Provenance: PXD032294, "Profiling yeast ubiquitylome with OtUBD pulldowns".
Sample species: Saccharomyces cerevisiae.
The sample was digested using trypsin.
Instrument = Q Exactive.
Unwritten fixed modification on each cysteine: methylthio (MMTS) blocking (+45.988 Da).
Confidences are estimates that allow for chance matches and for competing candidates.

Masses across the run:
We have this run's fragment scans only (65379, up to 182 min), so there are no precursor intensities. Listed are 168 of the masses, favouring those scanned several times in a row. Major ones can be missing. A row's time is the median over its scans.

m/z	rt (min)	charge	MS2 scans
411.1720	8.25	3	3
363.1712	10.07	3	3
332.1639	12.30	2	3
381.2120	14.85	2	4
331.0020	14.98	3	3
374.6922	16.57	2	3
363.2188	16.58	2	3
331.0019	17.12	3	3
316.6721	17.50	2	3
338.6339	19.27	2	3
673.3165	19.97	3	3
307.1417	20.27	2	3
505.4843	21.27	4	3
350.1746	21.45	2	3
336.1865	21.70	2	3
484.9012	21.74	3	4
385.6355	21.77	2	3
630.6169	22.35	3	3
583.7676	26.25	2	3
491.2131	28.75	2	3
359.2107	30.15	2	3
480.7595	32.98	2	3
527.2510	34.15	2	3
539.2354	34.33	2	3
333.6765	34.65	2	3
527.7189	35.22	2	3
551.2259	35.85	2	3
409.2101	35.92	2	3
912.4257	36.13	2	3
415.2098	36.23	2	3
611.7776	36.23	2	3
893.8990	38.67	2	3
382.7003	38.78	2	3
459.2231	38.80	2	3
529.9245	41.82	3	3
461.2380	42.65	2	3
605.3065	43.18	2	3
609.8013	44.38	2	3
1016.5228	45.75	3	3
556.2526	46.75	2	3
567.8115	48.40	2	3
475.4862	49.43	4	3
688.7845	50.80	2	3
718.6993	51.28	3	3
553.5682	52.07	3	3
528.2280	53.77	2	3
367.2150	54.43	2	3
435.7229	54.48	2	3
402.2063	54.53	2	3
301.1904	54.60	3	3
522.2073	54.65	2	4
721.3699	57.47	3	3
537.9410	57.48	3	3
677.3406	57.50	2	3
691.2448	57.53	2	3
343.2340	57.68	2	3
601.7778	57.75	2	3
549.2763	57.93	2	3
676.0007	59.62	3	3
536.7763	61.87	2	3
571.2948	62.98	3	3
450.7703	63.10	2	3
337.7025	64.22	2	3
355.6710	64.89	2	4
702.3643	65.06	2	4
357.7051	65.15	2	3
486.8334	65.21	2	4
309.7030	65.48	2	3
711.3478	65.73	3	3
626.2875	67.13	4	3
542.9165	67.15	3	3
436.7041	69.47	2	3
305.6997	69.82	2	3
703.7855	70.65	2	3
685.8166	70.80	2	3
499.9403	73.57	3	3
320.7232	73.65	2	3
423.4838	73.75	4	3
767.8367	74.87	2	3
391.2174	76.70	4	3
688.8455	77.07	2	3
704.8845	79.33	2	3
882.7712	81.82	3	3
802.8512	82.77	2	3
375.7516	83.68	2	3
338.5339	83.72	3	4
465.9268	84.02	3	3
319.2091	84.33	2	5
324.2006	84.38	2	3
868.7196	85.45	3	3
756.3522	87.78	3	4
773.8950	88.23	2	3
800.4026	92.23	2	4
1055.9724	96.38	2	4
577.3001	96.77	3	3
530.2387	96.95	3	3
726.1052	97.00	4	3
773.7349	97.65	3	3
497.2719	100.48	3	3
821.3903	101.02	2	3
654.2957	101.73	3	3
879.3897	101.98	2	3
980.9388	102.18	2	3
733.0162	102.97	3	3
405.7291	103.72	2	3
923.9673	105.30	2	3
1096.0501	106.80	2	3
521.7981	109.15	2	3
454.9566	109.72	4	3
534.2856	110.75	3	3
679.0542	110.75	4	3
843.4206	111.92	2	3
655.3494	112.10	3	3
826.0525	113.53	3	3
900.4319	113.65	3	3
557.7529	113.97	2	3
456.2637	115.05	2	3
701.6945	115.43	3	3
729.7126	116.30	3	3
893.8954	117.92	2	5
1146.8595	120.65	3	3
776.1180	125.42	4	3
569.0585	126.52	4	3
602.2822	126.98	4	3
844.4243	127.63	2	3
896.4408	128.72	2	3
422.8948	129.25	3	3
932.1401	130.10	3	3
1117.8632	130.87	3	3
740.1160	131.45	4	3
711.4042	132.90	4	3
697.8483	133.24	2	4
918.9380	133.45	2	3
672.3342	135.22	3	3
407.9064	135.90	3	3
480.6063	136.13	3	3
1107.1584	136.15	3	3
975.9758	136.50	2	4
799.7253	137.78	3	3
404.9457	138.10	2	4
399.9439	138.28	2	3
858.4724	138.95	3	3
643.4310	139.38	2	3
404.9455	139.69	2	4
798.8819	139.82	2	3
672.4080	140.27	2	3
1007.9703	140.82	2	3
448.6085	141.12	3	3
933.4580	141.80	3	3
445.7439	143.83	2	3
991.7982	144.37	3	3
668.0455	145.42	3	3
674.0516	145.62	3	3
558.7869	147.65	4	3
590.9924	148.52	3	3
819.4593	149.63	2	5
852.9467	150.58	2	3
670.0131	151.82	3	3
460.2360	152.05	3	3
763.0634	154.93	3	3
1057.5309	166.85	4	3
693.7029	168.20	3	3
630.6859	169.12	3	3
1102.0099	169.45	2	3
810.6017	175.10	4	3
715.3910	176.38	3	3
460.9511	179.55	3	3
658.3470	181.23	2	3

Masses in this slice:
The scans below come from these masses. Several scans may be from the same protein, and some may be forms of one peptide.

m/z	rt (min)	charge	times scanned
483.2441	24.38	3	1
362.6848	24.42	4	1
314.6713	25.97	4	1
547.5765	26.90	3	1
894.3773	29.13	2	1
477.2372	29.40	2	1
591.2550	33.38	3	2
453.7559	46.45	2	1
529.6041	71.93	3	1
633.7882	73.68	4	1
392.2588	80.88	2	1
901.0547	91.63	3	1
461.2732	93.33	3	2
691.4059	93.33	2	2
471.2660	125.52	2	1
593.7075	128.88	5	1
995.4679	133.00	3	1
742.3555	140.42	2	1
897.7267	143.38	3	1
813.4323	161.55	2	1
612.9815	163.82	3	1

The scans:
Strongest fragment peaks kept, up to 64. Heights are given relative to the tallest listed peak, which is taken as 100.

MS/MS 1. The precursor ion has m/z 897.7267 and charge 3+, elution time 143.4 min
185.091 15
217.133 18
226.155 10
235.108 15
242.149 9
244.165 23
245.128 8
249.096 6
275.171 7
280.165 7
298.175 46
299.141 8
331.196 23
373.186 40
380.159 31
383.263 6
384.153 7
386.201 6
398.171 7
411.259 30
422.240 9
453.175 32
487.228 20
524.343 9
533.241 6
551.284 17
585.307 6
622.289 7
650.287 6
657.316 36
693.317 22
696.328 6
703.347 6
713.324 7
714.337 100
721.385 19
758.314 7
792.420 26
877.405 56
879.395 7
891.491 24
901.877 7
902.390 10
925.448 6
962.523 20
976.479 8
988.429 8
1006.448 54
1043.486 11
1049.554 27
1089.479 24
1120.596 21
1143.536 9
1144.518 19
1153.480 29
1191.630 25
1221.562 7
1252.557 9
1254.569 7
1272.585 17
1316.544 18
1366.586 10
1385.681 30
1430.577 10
Rank 1: FSYYGLSAPFQNYM[Oxidation]EYGPNDSPK [0.99]
Protein: Peptide transporter PTR2 (PTR2, P32901)
Peak labels:
- 226.16: y2-H2O
- 235.11: b2
- 244.17: y2
- 331.20: y3
- 373.19: int. PFQ
- 380.16: b3-H2O
- 384.15: int. YYG
- 398.17: b3
- 487.23: int. PFQN
- 650.29: int. PFQNY
- 657.32: y6
- 696.33: y7-H2O
- 713.32: b6-H2O
- 714.34: y7
- 877.41: y8
- 901.88: y15^2
- 988.43: y9-H2O
- 1006.45: y9
- 1089.48: y10-CH4SO
- 1153.48: y10
- 1316.54: y11
- 1366.59: y12-CH4SO
- 1430.58: y12

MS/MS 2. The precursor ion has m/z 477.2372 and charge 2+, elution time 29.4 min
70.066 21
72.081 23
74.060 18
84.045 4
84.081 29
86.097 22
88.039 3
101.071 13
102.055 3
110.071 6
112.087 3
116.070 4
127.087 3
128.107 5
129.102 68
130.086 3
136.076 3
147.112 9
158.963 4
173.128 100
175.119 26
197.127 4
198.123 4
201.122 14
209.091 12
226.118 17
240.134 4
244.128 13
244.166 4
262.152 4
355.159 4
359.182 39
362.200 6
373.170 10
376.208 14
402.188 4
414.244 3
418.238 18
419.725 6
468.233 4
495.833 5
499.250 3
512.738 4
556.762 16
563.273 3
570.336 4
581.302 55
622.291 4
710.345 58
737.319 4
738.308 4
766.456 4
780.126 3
Rank 1: DKEYGVSR [0.99]
Protein: ATP-dependent RNA helicase DBP9 (DBP9, Q06218)
Peak labels:
- 72.08: immonium V
- 84.05: immonium E-H2O
- 84.08: immonium K-NH3
- 88.04: a1
- 102.06: immonium E
- 112.09: immonium R-NH3
- 136.08: immonium Y
- 175.12: y1
- 226.12: b2-H2O
- 244.13: b2
- 262.15: y2
- 355.16: b3-H2O
- 373.17: b3
- 418.24: y4
- 419.73: y7^2
- 468.23: prec-H2O^2
- 581.30: y5
- 710.35: y6

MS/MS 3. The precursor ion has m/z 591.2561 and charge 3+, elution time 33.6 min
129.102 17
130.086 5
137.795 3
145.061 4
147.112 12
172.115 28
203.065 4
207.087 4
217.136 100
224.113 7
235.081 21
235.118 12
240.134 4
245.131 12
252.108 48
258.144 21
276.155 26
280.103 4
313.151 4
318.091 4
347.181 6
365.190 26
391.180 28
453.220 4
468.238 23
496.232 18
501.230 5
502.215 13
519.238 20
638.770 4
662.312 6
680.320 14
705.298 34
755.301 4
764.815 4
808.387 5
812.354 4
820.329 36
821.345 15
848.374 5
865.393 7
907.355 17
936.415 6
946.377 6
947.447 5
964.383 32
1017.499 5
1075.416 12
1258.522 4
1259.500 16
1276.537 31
Rank 1: MLNHPSQGSDDAQDEK [0.99]
Protein: Peptide transporter PTR2 (PTR2, P32901)
Peak labels:
- 129.10: y1-H2O
- 130.09: y1-NH3
- 145.06: int. GS
- 147.11: y1
- 203.07: int. SD
- 217.14: a2
- 224.11: int. NH-CO
- 235.12: int. HP
- 245.13: b2
- 252.11: int. NH
- 258.14: y2-H2O
- 276.16: y2
- 313.15: int. PSQ
- 318.09: int. SDD
- 365.19: int. LNH
- 391.18: y3
- 468.24: a4
- 496.23: b4
- 501.23: y4-H2O
- 502.22: y4-NH3
- 519.24: y4
- 638.77: y12^2
- 662.31: b6-H2O
- 680.32: b6
- 705.30: y6
- 755.30: y14-H2O^2
- 808.39: b7
- 812.35: y15-NH3^2
- 820.33: y7
- 848.37: b8-NH3
- 865.39: b8
- 907.36: y8
- 946.38: y9-H2O
- 964.38: y9
- 1075.42: y10-NH3
- 1258.52: y12-H2O
- 1259.50: y12-NH3
- 1276.54: y12

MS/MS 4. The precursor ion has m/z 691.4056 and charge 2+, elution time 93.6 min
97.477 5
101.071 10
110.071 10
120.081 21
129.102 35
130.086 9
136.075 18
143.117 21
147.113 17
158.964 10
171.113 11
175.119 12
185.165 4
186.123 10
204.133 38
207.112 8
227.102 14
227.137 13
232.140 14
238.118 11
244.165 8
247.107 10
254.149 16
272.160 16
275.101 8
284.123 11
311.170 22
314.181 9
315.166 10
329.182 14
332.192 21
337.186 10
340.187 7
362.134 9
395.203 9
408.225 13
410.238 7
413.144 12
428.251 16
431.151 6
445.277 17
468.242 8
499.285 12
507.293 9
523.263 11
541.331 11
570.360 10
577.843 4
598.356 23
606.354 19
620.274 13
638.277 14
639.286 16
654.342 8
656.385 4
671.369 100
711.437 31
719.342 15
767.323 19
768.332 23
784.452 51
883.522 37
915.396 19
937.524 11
Rank 1: ANLSVLIADQLPK [0.75]; alternatively ANLSLVIADQLPK [0.10]
The order of two neighbouring residues is in doubt.
Protein: Peptide transporter PTR2 (PTR2, P32901), if the peptide is right
Peak labels under the best match:
- 101.07: immonium Q
- 129.10: y1-H2O
- 130.09: y1-NH3
- 147.11: y1
- 227.14: y2-NH3
- 244.17: y2
- 315.17: int. NLS
- 468.24: b5-NH3
- 570.36: a6
- 598.36: b6
- 654.34: y6-NH3
- 671.37: y6
- 711.44: b7
- 784.45: y7

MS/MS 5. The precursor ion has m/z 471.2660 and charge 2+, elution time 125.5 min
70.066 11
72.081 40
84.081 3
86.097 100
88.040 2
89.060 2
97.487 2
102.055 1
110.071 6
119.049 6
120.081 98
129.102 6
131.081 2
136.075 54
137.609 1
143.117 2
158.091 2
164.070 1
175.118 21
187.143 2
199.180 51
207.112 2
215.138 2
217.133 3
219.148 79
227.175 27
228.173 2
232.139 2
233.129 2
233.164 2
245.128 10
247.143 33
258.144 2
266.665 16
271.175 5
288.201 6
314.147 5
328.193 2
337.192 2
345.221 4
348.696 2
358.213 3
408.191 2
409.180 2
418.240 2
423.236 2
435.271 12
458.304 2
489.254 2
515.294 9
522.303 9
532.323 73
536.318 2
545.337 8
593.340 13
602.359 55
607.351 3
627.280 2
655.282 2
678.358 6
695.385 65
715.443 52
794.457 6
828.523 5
Rank 1: FVYPFIR [0.99]
Protein: Peptide transporter PTR2 (PTR2, P32901)
Peak labels:
- 70.07: immonium P
- 72.08: immonium V
- 86.10: immonium L/I
- 120.08: immonium F
- 136.08: immonium Y
- 158.09: y1-NH3
- 175.12: y1
- 217.13: int. PF-CO
- 219.15: a2
- 245.13: int. PF
- 247.14: b2
- 266.67: y4^2
- 271.18: y2-NH3
- 288.20: y2
- 358.21: int. PFI
- 408.19: int. YPF
- 418.24: y3-NH3
- 435.27: y3
- 515.29: y4-NH3
- 532.32: y4
- 678.36: y5-NH3
- 695.39: y5
- 794.46: y6
Probable second peptide in the scan: LLIGSIIGR [z=2] - b2 227.18, y2 232.14, y3 345.22, y4 458.30, y5 545.34, y6 602.36, y7 715.44, y8 828.52

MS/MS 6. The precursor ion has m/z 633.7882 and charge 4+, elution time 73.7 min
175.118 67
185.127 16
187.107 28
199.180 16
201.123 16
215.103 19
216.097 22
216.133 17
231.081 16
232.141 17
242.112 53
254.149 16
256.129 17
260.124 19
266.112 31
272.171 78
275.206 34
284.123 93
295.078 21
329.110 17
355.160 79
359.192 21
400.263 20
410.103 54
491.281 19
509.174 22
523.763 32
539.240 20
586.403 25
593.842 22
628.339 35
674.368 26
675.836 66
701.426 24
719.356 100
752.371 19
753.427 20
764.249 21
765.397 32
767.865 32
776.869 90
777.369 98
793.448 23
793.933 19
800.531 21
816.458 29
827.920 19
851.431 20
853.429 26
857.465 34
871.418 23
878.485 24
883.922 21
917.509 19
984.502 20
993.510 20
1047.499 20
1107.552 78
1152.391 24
Rank 1: [Acetyl]-ASTAVM[Oxidation]M[Oxidation]DVDSSGVNDLHHSEKK [0.99]
Protein: 26S proteasome regulatory subunit RPN3 (RPN3, P40016)
Peak labels:
- 242.11: int. STA-H2O
- 260.12: int. STA
- 275.21: y2
- 284.12: b3-H2O
- 355.16: b4-H2O
- 359.19: int. STAV
- 410.10: int. M[Oxidation]M[Oxidation]D
- 491.28: y4
- 509.17: int. VM[Oxidation]M[Oxidation]D
- 628.34: y5
- 675.84: y12^2
- 719.36: y13^2
- 765.40: y6
- 767.87: y14-H2O^2
- 776.87: y14^2
- 777.37: y14^2 M+1
- 878.49: y7
- 883.92: y16^2
- 993.51: y8
- 1107.55: y9

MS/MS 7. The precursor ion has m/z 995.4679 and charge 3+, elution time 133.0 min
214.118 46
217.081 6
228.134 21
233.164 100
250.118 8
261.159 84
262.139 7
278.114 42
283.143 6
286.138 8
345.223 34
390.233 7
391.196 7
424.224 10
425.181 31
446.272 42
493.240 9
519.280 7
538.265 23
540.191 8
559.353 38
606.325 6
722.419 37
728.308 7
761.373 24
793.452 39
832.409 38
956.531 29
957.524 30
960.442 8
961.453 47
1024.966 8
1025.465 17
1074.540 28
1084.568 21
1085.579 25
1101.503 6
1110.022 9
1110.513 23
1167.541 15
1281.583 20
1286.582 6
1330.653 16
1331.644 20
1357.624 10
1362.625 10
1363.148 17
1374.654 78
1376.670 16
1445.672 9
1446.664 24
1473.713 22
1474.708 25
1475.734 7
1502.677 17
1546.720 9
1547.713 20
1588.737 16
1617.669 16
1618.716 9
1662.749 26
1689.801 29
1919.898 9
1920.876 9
Rank 1: IFYNLDGIETETDVGNEIEANQEKDK [0.99]
Protein: Dehydrodolichyl diphosphate synthase complex subunit NUS1 (NUS1, Q12063)
Peak labels:
- 217.08: int. TD
- 228.13: int. NL
- 233.16: a2
- 250.12: int. YN-CO
- 261.16: b2
- 262.14: y2
- 278.11: int. YN
- 286.14: int. LDG
- 390.23: y3
- 391.20: int. YNL
- 424.22: b3
- 425.18: int. FYN
- 519.28: y4
- 538.27: b4
- 761.37: y6
- 832.41: y7
- 960.44: y17^2
- 961.45: y8
- 1024.97: y18^2
- 1025.47: y18^2 M+1
- 1074.54: y9
- 1101.50: y20-NH3^2
- 1110.02: y20^2
- 1167.54: y21^2
- 1357.62: y12-NH3
- 1362.63: y24^2
- 1374.65: y12
- 1473.71: y13
- 1474.71: y13 M+1
- 1588.74: y14
- 1689.80: y15
- 1919.90: y17

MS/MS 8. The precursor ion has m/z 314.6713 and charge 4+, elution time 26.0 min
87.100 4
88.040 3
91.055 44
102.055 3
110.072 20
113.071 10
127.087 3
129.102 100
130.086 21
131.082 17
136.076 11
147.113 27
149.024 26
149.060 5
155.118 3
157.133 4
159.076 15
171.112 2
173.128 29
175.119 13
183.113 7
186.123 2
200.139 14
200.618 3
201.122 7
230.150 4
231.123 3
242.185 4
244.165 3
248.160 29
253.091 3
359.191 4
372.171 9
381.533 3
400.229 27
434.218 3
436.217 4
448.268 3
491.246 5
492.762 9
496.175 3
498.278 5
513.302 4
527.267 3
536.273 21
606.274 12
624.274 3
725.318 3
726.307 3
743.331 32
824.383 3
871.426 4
Rank 1: IASLKHDNETK [0.99]
Protein: 26S proteasome regulatory subunit RPN3 (RPN3, P40016)
Peak labels:
- 88.04: immonium D
- 102.06: immonium E
- 110.07: immonium H
- 129.10: y1-H2O
- 130.09: y1-NH3
- 147.11: y1
- 157.13: a2
- 230.15: y2-H2O
- 244.17: a3
- 248.16: y2
- 359.19: y3-H2O
- 372.17: y6^2
- 381.53: y10^3
- 436.22: y7^2
- 491.25: y4
- 492.76: y8^2
- 496.18: int. HDNE
- 527.27: y9-H2O^2
- 536.27: y9^2
- 606.27: y5
- 725.32: y6-H2O
- 726.31: y6-NH3
- 743.33: y6
- 871.43: y7

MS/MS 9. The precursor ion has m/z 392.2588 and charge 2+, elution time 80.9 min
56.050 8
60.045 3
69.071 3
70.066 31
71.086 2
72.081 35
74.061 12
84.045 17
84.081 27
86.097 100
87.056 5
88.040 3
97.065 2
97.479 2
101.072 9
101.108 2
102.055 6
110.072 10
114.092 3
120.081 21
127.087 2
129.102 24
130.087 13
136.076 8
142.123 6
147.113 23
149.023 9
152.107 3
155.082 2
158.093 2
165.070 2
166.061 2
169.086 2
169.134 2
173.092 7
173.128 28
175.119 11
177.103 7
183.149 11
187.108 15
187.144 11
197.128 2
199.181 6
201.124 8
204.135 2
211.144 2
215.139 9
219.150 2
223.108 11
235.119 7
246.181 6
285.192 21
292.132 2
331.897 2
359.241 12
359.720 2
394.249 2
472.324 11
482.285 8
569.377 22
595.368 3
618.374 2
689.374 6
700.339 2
Rank 1: LTPLAIR [0.90]
Protein: Protein ECM25 (ECM25, P32525)
Peak labels:
- 70.07: immonium P
- 74.06: immonium T
- 86.10: immonium L/I
- 158.09: y1-NH3
- 175.12: y1
- 187.14: a2
- 197.13: b2-H2O
- 215.14: b2
- 285.19: y5^2
- 359.24: y3
- 472.32: y4
- 569.38: y5

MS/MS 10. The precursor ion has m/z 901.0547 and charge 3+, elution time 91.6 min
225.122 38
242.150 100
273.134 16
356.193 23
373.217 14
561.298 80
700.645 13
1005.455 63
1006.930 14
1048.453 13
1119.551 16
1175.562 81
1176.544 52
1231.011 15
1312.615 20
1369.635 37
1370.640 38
Rank 1: IQNWM[Oxidation]DDSYYGHGLTNNDSTPTR [0.90]
Protein: Signaling mucin MSB2 (MSB2, P32334)
Peak labels:
- 225.12: b2-NH3
- 242.15: b2
- 356.19: b3
- 373.22: y3
- 561.30: y5
- 1005.46: y9
- 1006.93: y18^2
- 1175.56: y11
- 1312.62: y12
- 1369.64: y13
- 1370.64: y13 M+1

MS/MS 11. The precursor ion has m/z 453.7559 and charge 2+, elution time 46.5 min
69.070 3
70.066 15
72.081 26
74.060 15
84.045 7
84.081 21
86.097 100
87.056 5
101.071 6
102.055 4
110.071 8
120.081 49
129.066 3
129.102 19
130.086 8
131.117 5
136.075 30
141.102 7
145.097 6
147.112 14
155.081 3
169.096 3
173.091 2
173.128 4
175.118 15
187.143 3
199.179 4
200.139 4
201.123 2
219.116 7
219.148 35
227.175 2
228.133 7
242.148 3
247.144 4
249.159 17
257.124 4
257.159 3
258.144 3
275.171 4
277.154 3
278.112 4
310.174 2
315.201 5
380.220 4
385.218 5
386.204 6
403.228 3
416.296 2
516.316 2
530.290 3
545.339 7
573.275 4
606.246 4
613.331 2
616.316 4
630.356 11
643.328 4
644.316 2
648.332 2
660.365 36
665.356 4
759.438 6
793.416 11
Rank 1: IYNIQQK [0.90]
Protein: Homothallic switching endonuclease (HO, P09932)
Peak labels:
- 84.05: immonium Q-NH3
- 84.08: immonium K-NH3
- 86.10: immonium L/I
- 87.06: immonium N
- 101.07: immonium Q
- 129.10: y1-H2O
- 130.09: y1-NH3
- 136.08: immonium Y
- 147.11: y1
- 249.16: a2
- 257.16: y2-H2O
- 258.14: y2-NH3
- 275.17: y2
- 277.15: b2
- 385.22: y3-H2O
- 386.20: y3-NH3
- 403.23: y3
- 516.32: y4
- 613.33: y5-NH3
- 630.36: y5
- 793.42: y6
Probable second peptide in the scan: FVDEIKR [z=2] - y1 175.12, b2 247.14, y3 416.30, y4 545.34, y5 660.37, y6 759.44

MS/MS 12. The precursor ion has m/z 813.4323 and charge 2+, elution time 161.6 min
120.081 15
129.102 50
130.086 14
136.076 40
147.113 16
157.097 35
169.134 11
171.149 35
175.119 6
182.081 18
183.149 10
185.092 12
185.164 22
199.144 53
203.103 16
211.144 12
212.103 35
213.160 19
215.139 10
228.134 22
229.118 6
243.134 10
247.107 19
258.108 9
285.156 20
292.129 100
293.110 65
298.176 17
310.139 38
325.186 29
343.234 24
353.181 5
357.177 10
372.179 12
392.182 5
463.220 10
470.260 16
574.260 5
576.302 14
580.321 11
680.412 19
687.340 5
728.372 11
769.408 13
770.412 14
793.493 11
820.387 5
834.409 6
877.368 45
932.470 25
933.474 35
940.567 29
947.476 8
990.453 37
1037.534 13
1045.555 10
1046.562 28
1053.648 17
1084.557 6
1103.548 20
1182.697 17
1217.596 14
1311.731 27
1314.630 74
Rank 1: VVIPNLLCYYNLR [0.99]
Protein: 26S proteasome regulatory subunit RPN3 (RPN3, P40016)
Peak labels:
- 136.08: immonium Y
- 171.15: a2
- 175.12: y1
- 199.14: b2
- 325.19: int. IPN
- 728.37: y5
- 877.37: y6
- 990.45: y7
- 1103.55: y8
- 1314.63: y10

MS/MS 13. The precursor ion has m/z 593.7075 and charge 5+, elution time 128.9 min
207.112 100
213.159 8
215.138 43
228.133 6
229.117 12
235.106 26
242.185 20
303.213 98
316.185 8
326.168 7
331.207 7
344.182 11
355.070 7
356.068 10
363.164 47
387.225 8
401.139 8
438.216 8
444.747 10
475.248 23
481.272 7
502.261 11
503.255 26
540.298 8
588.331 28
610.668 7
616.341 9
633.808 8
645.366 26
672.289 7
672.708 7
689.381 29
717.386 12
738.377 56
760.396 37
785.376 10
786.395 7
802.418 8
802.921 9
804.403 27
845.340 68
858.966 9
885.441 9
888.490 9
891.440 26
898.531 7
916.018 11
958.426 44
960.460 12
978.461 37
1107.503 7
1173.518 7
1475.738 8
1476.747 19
Rank 1: SFQVGNNDSSVILKPLFDDKDINDKR [0.90]
Protein: U3 small nucleolar RNA-associated protein 8 (UTP8, P53276)
Peak labels:
- 207.11: a2
- 213.16: int. VI
- 228.13: int. QV
- 229.12: int. DI
- 235.11: b2
- 242.19: int. LK
- 303.21: y2
- 363.16: b3
- 387.23: int. SSVI
- 401.14: int. GNND
- 444.75: y7^2
- 502.26: y8^2
- 610.67: y15^3
- 645.37: y5
- 672.71: y17^3
- 738.38: y12^2
- 760.40: y6
- 802.42: y13^2
- 802.92: y13^2 M+1
- 845.34: b8-NH3
- 858.97: y14^2
- 888.49: y7
- 1475.74: y12

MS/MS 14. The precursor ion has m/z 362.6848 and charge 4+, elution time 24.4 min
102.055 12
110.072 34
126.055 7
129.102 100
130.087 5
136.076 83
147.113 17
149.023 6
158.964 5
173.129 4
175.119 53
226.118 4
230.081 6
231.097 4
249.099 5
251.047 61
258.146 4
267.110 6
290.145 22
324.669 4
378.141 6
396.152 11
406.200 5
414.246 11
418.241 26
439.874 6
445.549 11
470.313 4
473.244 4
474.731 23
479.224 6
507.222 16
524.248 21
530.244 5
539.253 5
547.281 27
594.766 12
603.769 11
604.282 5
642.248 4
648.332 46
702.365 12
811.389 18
Rank 1: IKEEHYTEKDR [0.99]
Protein: U3 small nucleolar RNA-associated protein 8 (UTP8, P53276)
Peak labels:
- 102.06: immonium E
- 110.07: immonium H
- 136.08: immonium Y
- 175.12: y1
- 231.10: int. TE
- 249.10: int. EH-H2O
- 258.15: int. KE
- 267.11: int. EH
- 290.15: y2
- 324.67: y5^2
- 378.14: int. EEH-H2O
- 396.15: int. EEH
- 406.20: y6^2
- 418.24: y3
- 445.55: y10^3
- 474.73: y7^2
- 524.25: int. KEEH
- 530.24: y8-H2O^2
- 539.25: y8^2
- 547.28: y4
- 594.77: y9-H2O^2
- 603.77: y9^2
- 648.33: y5
- 811.39: y6

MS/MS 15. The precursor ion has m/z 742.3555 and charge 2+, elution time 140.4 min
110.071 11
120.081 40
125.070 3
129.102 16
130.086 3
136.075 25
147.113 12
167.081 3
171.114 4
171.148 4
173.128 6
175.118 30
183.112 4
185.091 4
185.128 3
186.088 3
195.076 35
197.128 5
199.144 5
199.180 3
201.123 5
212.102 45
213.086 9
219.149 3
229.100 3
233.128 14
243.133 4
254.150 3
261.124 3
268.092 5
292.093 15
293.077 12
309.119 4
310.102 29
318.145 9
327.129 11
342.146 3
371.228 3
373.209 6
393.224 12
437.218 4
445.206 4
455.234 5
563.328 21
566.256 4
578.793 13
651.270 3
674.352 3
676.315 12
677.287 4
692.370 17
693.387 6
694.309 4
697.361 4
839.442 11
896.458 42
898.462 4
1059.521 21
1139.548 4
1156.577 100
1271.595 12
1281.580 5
Rank 1: unknown

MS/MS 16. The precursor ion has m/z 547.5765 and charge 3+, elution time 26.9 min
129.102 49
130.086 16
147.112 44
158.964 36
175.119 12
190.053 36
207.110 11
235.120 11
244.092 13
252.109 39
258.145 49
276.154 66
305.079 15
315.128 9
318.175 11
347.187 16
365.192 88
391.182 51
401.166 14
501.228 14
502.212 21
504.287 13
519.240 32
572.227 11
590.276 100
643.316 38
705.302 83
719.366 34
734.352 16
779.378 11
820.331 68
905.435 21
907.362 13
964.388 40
Relative to scan 3, the neutral mass is about 131.04 Da lighter. Recurring here: that scan's y1, y2, y3, y4, y6, y7, y8 and y9. Shifted by that mass: scan 3's b4 to 365.19 (b3 here), b8 to 734.35 (b7 here).
Rank 1: LNHPSQGSDDAQDEK [0.99]
Protein: Peptide transporter PTR2 (PTR2, P32901)
Peak labels:
- 129.10: y1-H2O
- 130.09: y1-NH3
- 147.11: y1
- 235.12: int. HP
- 244.09: int. QD
- 252.11: int. NH
- 258.15: y2-H2O
- 276.15: y2
- 315.13: int. DAQ
- 365.19: b3
- 391.18: y3
- 501.23: y4-H2O
- 502.21: y4-NH3
- 519.24: y4
- 572.23: int. PSQGSD
- 590.28: y5
- 705.30: y6
- 734.35: b7
- 820.33: y7
- 907.36: y8
- 964.39: y9

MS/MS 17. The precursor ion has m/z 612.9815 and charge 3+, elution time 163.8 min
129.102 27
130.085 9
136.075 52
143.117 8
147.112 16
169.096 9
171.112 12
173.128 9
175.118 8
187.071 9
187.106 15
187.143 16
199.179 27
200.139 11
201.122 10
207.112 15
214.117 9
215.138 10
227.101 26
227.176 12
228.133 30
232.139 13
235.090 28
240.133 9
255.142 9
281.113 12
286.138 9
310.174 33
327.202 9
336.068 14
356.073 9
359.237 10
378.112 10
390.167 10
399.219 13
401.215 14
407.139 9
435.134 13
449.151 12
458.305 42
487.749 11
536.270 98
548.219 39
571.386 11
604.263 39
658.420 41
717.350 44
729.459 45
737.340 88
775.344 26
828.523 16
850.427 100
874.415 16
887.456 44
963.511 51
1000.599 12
Rank 1: ICDAVLNVLLSNPEYK [0.99]
Protein: Elongator complex protein 1 (IKI3, Q06706)
Peak labels:
- 129.10: y1-H2O
- 130.09: y1-NH3
- 136.08: immonium Y
- 143.12: int. AV-CO
- 147.11: y1
- 171.11: int. AV
- 173.13: int. LS-CO
- 187.07: int. DA
- 199.18: int. LL-CO
- 200.14: int. LN-CO
- 201.12: int. LS
- 214.12: int. NV
- 227.10: int. PE
- 227.18: int. LL
- 228.13: int. LN
- 235.09: a2
- 286.14: int. DAV
- 310.17: y2
- 327.20: int. VLN
- 336.07: int. CDA
- 378.11: b3
- 390.17: int. PEY
- 399.22: int. DAVL
- 435.13: int. CDAV
- 449.15: b4
- 536.27: y4
- 548.22: b5
- 737.34: y6
- 775.34: b7
- 850.43: y7
- 874.42: b8
- 963.51: y8

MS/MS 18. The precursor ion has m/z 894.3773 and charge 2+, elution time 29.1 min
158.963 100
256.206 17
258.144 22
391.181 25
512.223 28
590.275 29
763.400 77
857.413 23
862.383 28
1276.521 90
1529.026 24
Against scan 3, this peptide measures about 15.99 Da heavier. The peaks in common include scan 3's y3 and y12. Shifted by that mass: scan 3's b4 to 512.22.
Rank 1: M[Oxidation]LNHPSQGSDDAQDEK [0.60]
Protein: Peptide transporter PTR2 (PTR2, P32901), if the peptide is right
Peak labels:
- 258.14: y2-H2O
- 391.18: y3
- 512.22: b4
- 590.28: y5
- 862.38: prec-CH4SO^2
- 1276.52: y12

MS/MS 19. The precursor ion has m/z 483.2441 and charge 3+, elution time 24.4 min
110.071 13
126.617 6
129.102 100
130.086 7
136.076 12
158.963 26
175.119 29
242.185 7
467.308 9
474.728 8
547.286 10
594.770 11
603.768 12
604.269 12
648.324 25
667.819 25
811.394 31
The same neutral mass as scan 14, in a different charge state and at about the same time. Shared peaks include scan 14's y1, y4, y5, y6, y7^2 and y9^2.
Rank 1: IKEEHYTEKDR [0.99]
Protein: U3 small nucleolar RNA-associated protein 8 (UTP8, P53276)
Peak labels:
- 110.07: immonium H
- 136.08: immonium Y
- 175.12: y1
- 242.19: b2
- 474.73: y7^2
- 547.29: y4
- 594.77: y9-H2O^2
- 603.77: y9^2
- 604.27: y9^2 M+1
- 648.32: y5
- 667.82: y10^2
- 811.39: y6

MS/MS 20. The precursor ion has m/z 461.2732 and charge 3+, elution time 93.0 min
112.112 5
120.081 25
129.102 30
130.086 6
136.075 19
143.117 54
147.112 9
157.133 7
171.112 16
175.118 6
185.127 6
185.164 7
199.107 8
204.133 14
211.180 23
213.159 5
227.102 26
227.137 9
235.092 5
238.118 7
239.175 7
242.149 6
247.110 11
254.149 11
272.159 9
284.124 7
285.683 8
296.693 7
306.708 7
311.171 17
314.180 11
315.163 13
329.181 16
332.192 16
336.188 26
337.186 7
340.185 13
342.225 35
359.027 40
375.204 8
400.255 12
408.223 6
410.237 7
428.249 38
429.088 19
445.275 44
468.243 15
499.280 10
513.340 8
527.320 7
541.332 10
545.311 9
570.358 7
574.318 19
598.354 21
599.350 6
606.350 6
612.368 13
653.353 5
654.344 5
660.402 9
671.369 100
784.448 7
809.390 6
Rank 1: ANLSVLIADQLPK [0.90]
Protein: Peptide transporter PTR2 (PTR2, P32901)
Peak labels:
- 129.10: y1-H2O
- 130.09: y1-NH3
- 147.11: y1
- 227.14: y2-NH3
- 315.16: int. NLS
- 336.19: y6^2
- 468.24: b5-NH3
- 570.36: a6
- 598.35: b6
- 653.35: y6-H2O
- 654.34: y6-NH3
- 671.37: y6
- 784.45: y7

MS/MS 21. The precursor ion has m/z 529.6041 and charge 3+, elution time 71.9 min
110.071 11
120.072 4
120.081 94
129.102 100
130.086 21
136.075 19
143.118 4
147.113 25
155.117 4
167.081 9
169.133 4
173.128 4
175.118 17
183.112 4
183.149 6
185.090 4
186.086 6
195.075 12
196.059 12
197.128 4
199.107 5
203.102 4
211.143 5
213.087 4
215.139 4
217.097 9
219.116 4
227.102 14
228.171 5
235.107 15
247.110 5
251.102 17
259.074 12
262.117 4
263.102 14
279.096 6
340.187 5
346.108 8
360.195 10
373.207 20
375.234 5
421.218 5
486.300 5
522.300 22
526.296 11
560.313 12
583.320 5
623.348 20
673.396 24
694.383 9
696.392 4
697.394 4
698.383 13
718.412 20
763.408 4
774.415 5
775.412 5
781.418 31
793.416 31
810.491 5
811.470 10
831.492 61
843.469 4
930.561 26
Rank 1: FDFNAAKPSVHPEK [0.90]
Protein: Peptide transporter PTR2 (PTR2, P32901)
Peak labels:
- 110.07: immonium H
- 120.08: immonium F
- 129.10: y1-H2O
- 130.09: y1-NH3
- 147.11: y1
- 235.11: a2
- 263.10: b2
- 373.21: y3
- 421.22: int. PSVH
- 775.41: y7-H2O
- 793.42: y7

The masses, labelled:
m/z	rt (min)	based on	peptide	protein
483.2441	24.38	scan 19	IKEEHYTEKDR	UTP8
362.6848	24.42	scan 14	IKEEHYTEKDR	UTP8
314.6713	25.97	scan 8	IASLKHDNETK	RPN3
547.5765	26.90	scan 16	LNHPSQGSDDAQDEK	PTR2
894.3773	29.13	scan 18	M[Oxidation]LNHPSQGSDDAQDEK (uncertain)	PTR2, if the peptide is right
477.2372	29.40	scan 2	DKEYGVSR	DBP9
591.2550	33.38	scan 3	MLNHPSQGSDDAQDEK	PTR2
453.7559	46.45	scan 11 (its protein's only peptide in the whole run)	IYNIQQK	HO (rests on one peptide)
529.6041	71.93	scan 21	FDFNAAKPSVHPEK	PTR2
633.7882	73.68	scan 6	[Acetyl]-ASTAVM[Oxidation]M[Oxidation]DVDSSGVNDLHHSEKK	RPN3
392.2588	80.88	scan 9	LTPLAIR	ECM25
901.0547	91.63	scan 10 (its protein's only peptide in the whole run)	IQNWM[Oxidation]DDSYYGHGLTNNDSTPTR	MSB2 (rests on one peptide)
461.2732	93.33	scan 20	ANLSVLIADQLPK	PTR2
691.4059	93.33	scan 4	ANLSVLIADQLPK (uncertain)	PTR2, if the peptide is right
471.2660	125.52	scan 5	FVYPFIR	PTR2
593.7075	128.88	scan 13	SFQVGNNDSSVILKPLFDDKDINDKR	UTP8
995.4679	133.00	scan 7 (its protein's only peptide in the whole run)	IFYNLDGIETETDVGNEIEANQEKDK	NUS1 (rests on one peptide)
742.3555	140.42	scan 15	unknown	-
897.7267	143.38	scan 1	FSYYGLSAPFQNYM[Oxidation]EYGPNDSPK	PTR2
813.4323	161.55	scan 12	VVIPNLLCYYNLR	RPN3
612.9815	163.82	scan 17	ICDAVLNVLLSNPEYK	IKI3

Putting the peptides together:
- Scans 1, 3, 5, 16, 20 and 21: 6 peptides of Peptide transporter PTR2 (PTR2, P32901). These scans cover residues 1-16, 94-116, 206-218, 320-333 and 407-413 of its 601 residues. Scans 4 and 18 may belong here too.
- Scans 6, 8 and 12: 3 peptides of 26S proteasome regulatory subunit RPN3 (RPN3, P40016). These scans cover residues 2-24, 162-174 and 220-230 of its 523 residues.
- Scans 13, 14 and 19: 2 peptides of U3 small nucleolar RNA-associated protein 8 (UTP8, P53276). These scans cover residues 415-440 and 485-495 of its 713 residues.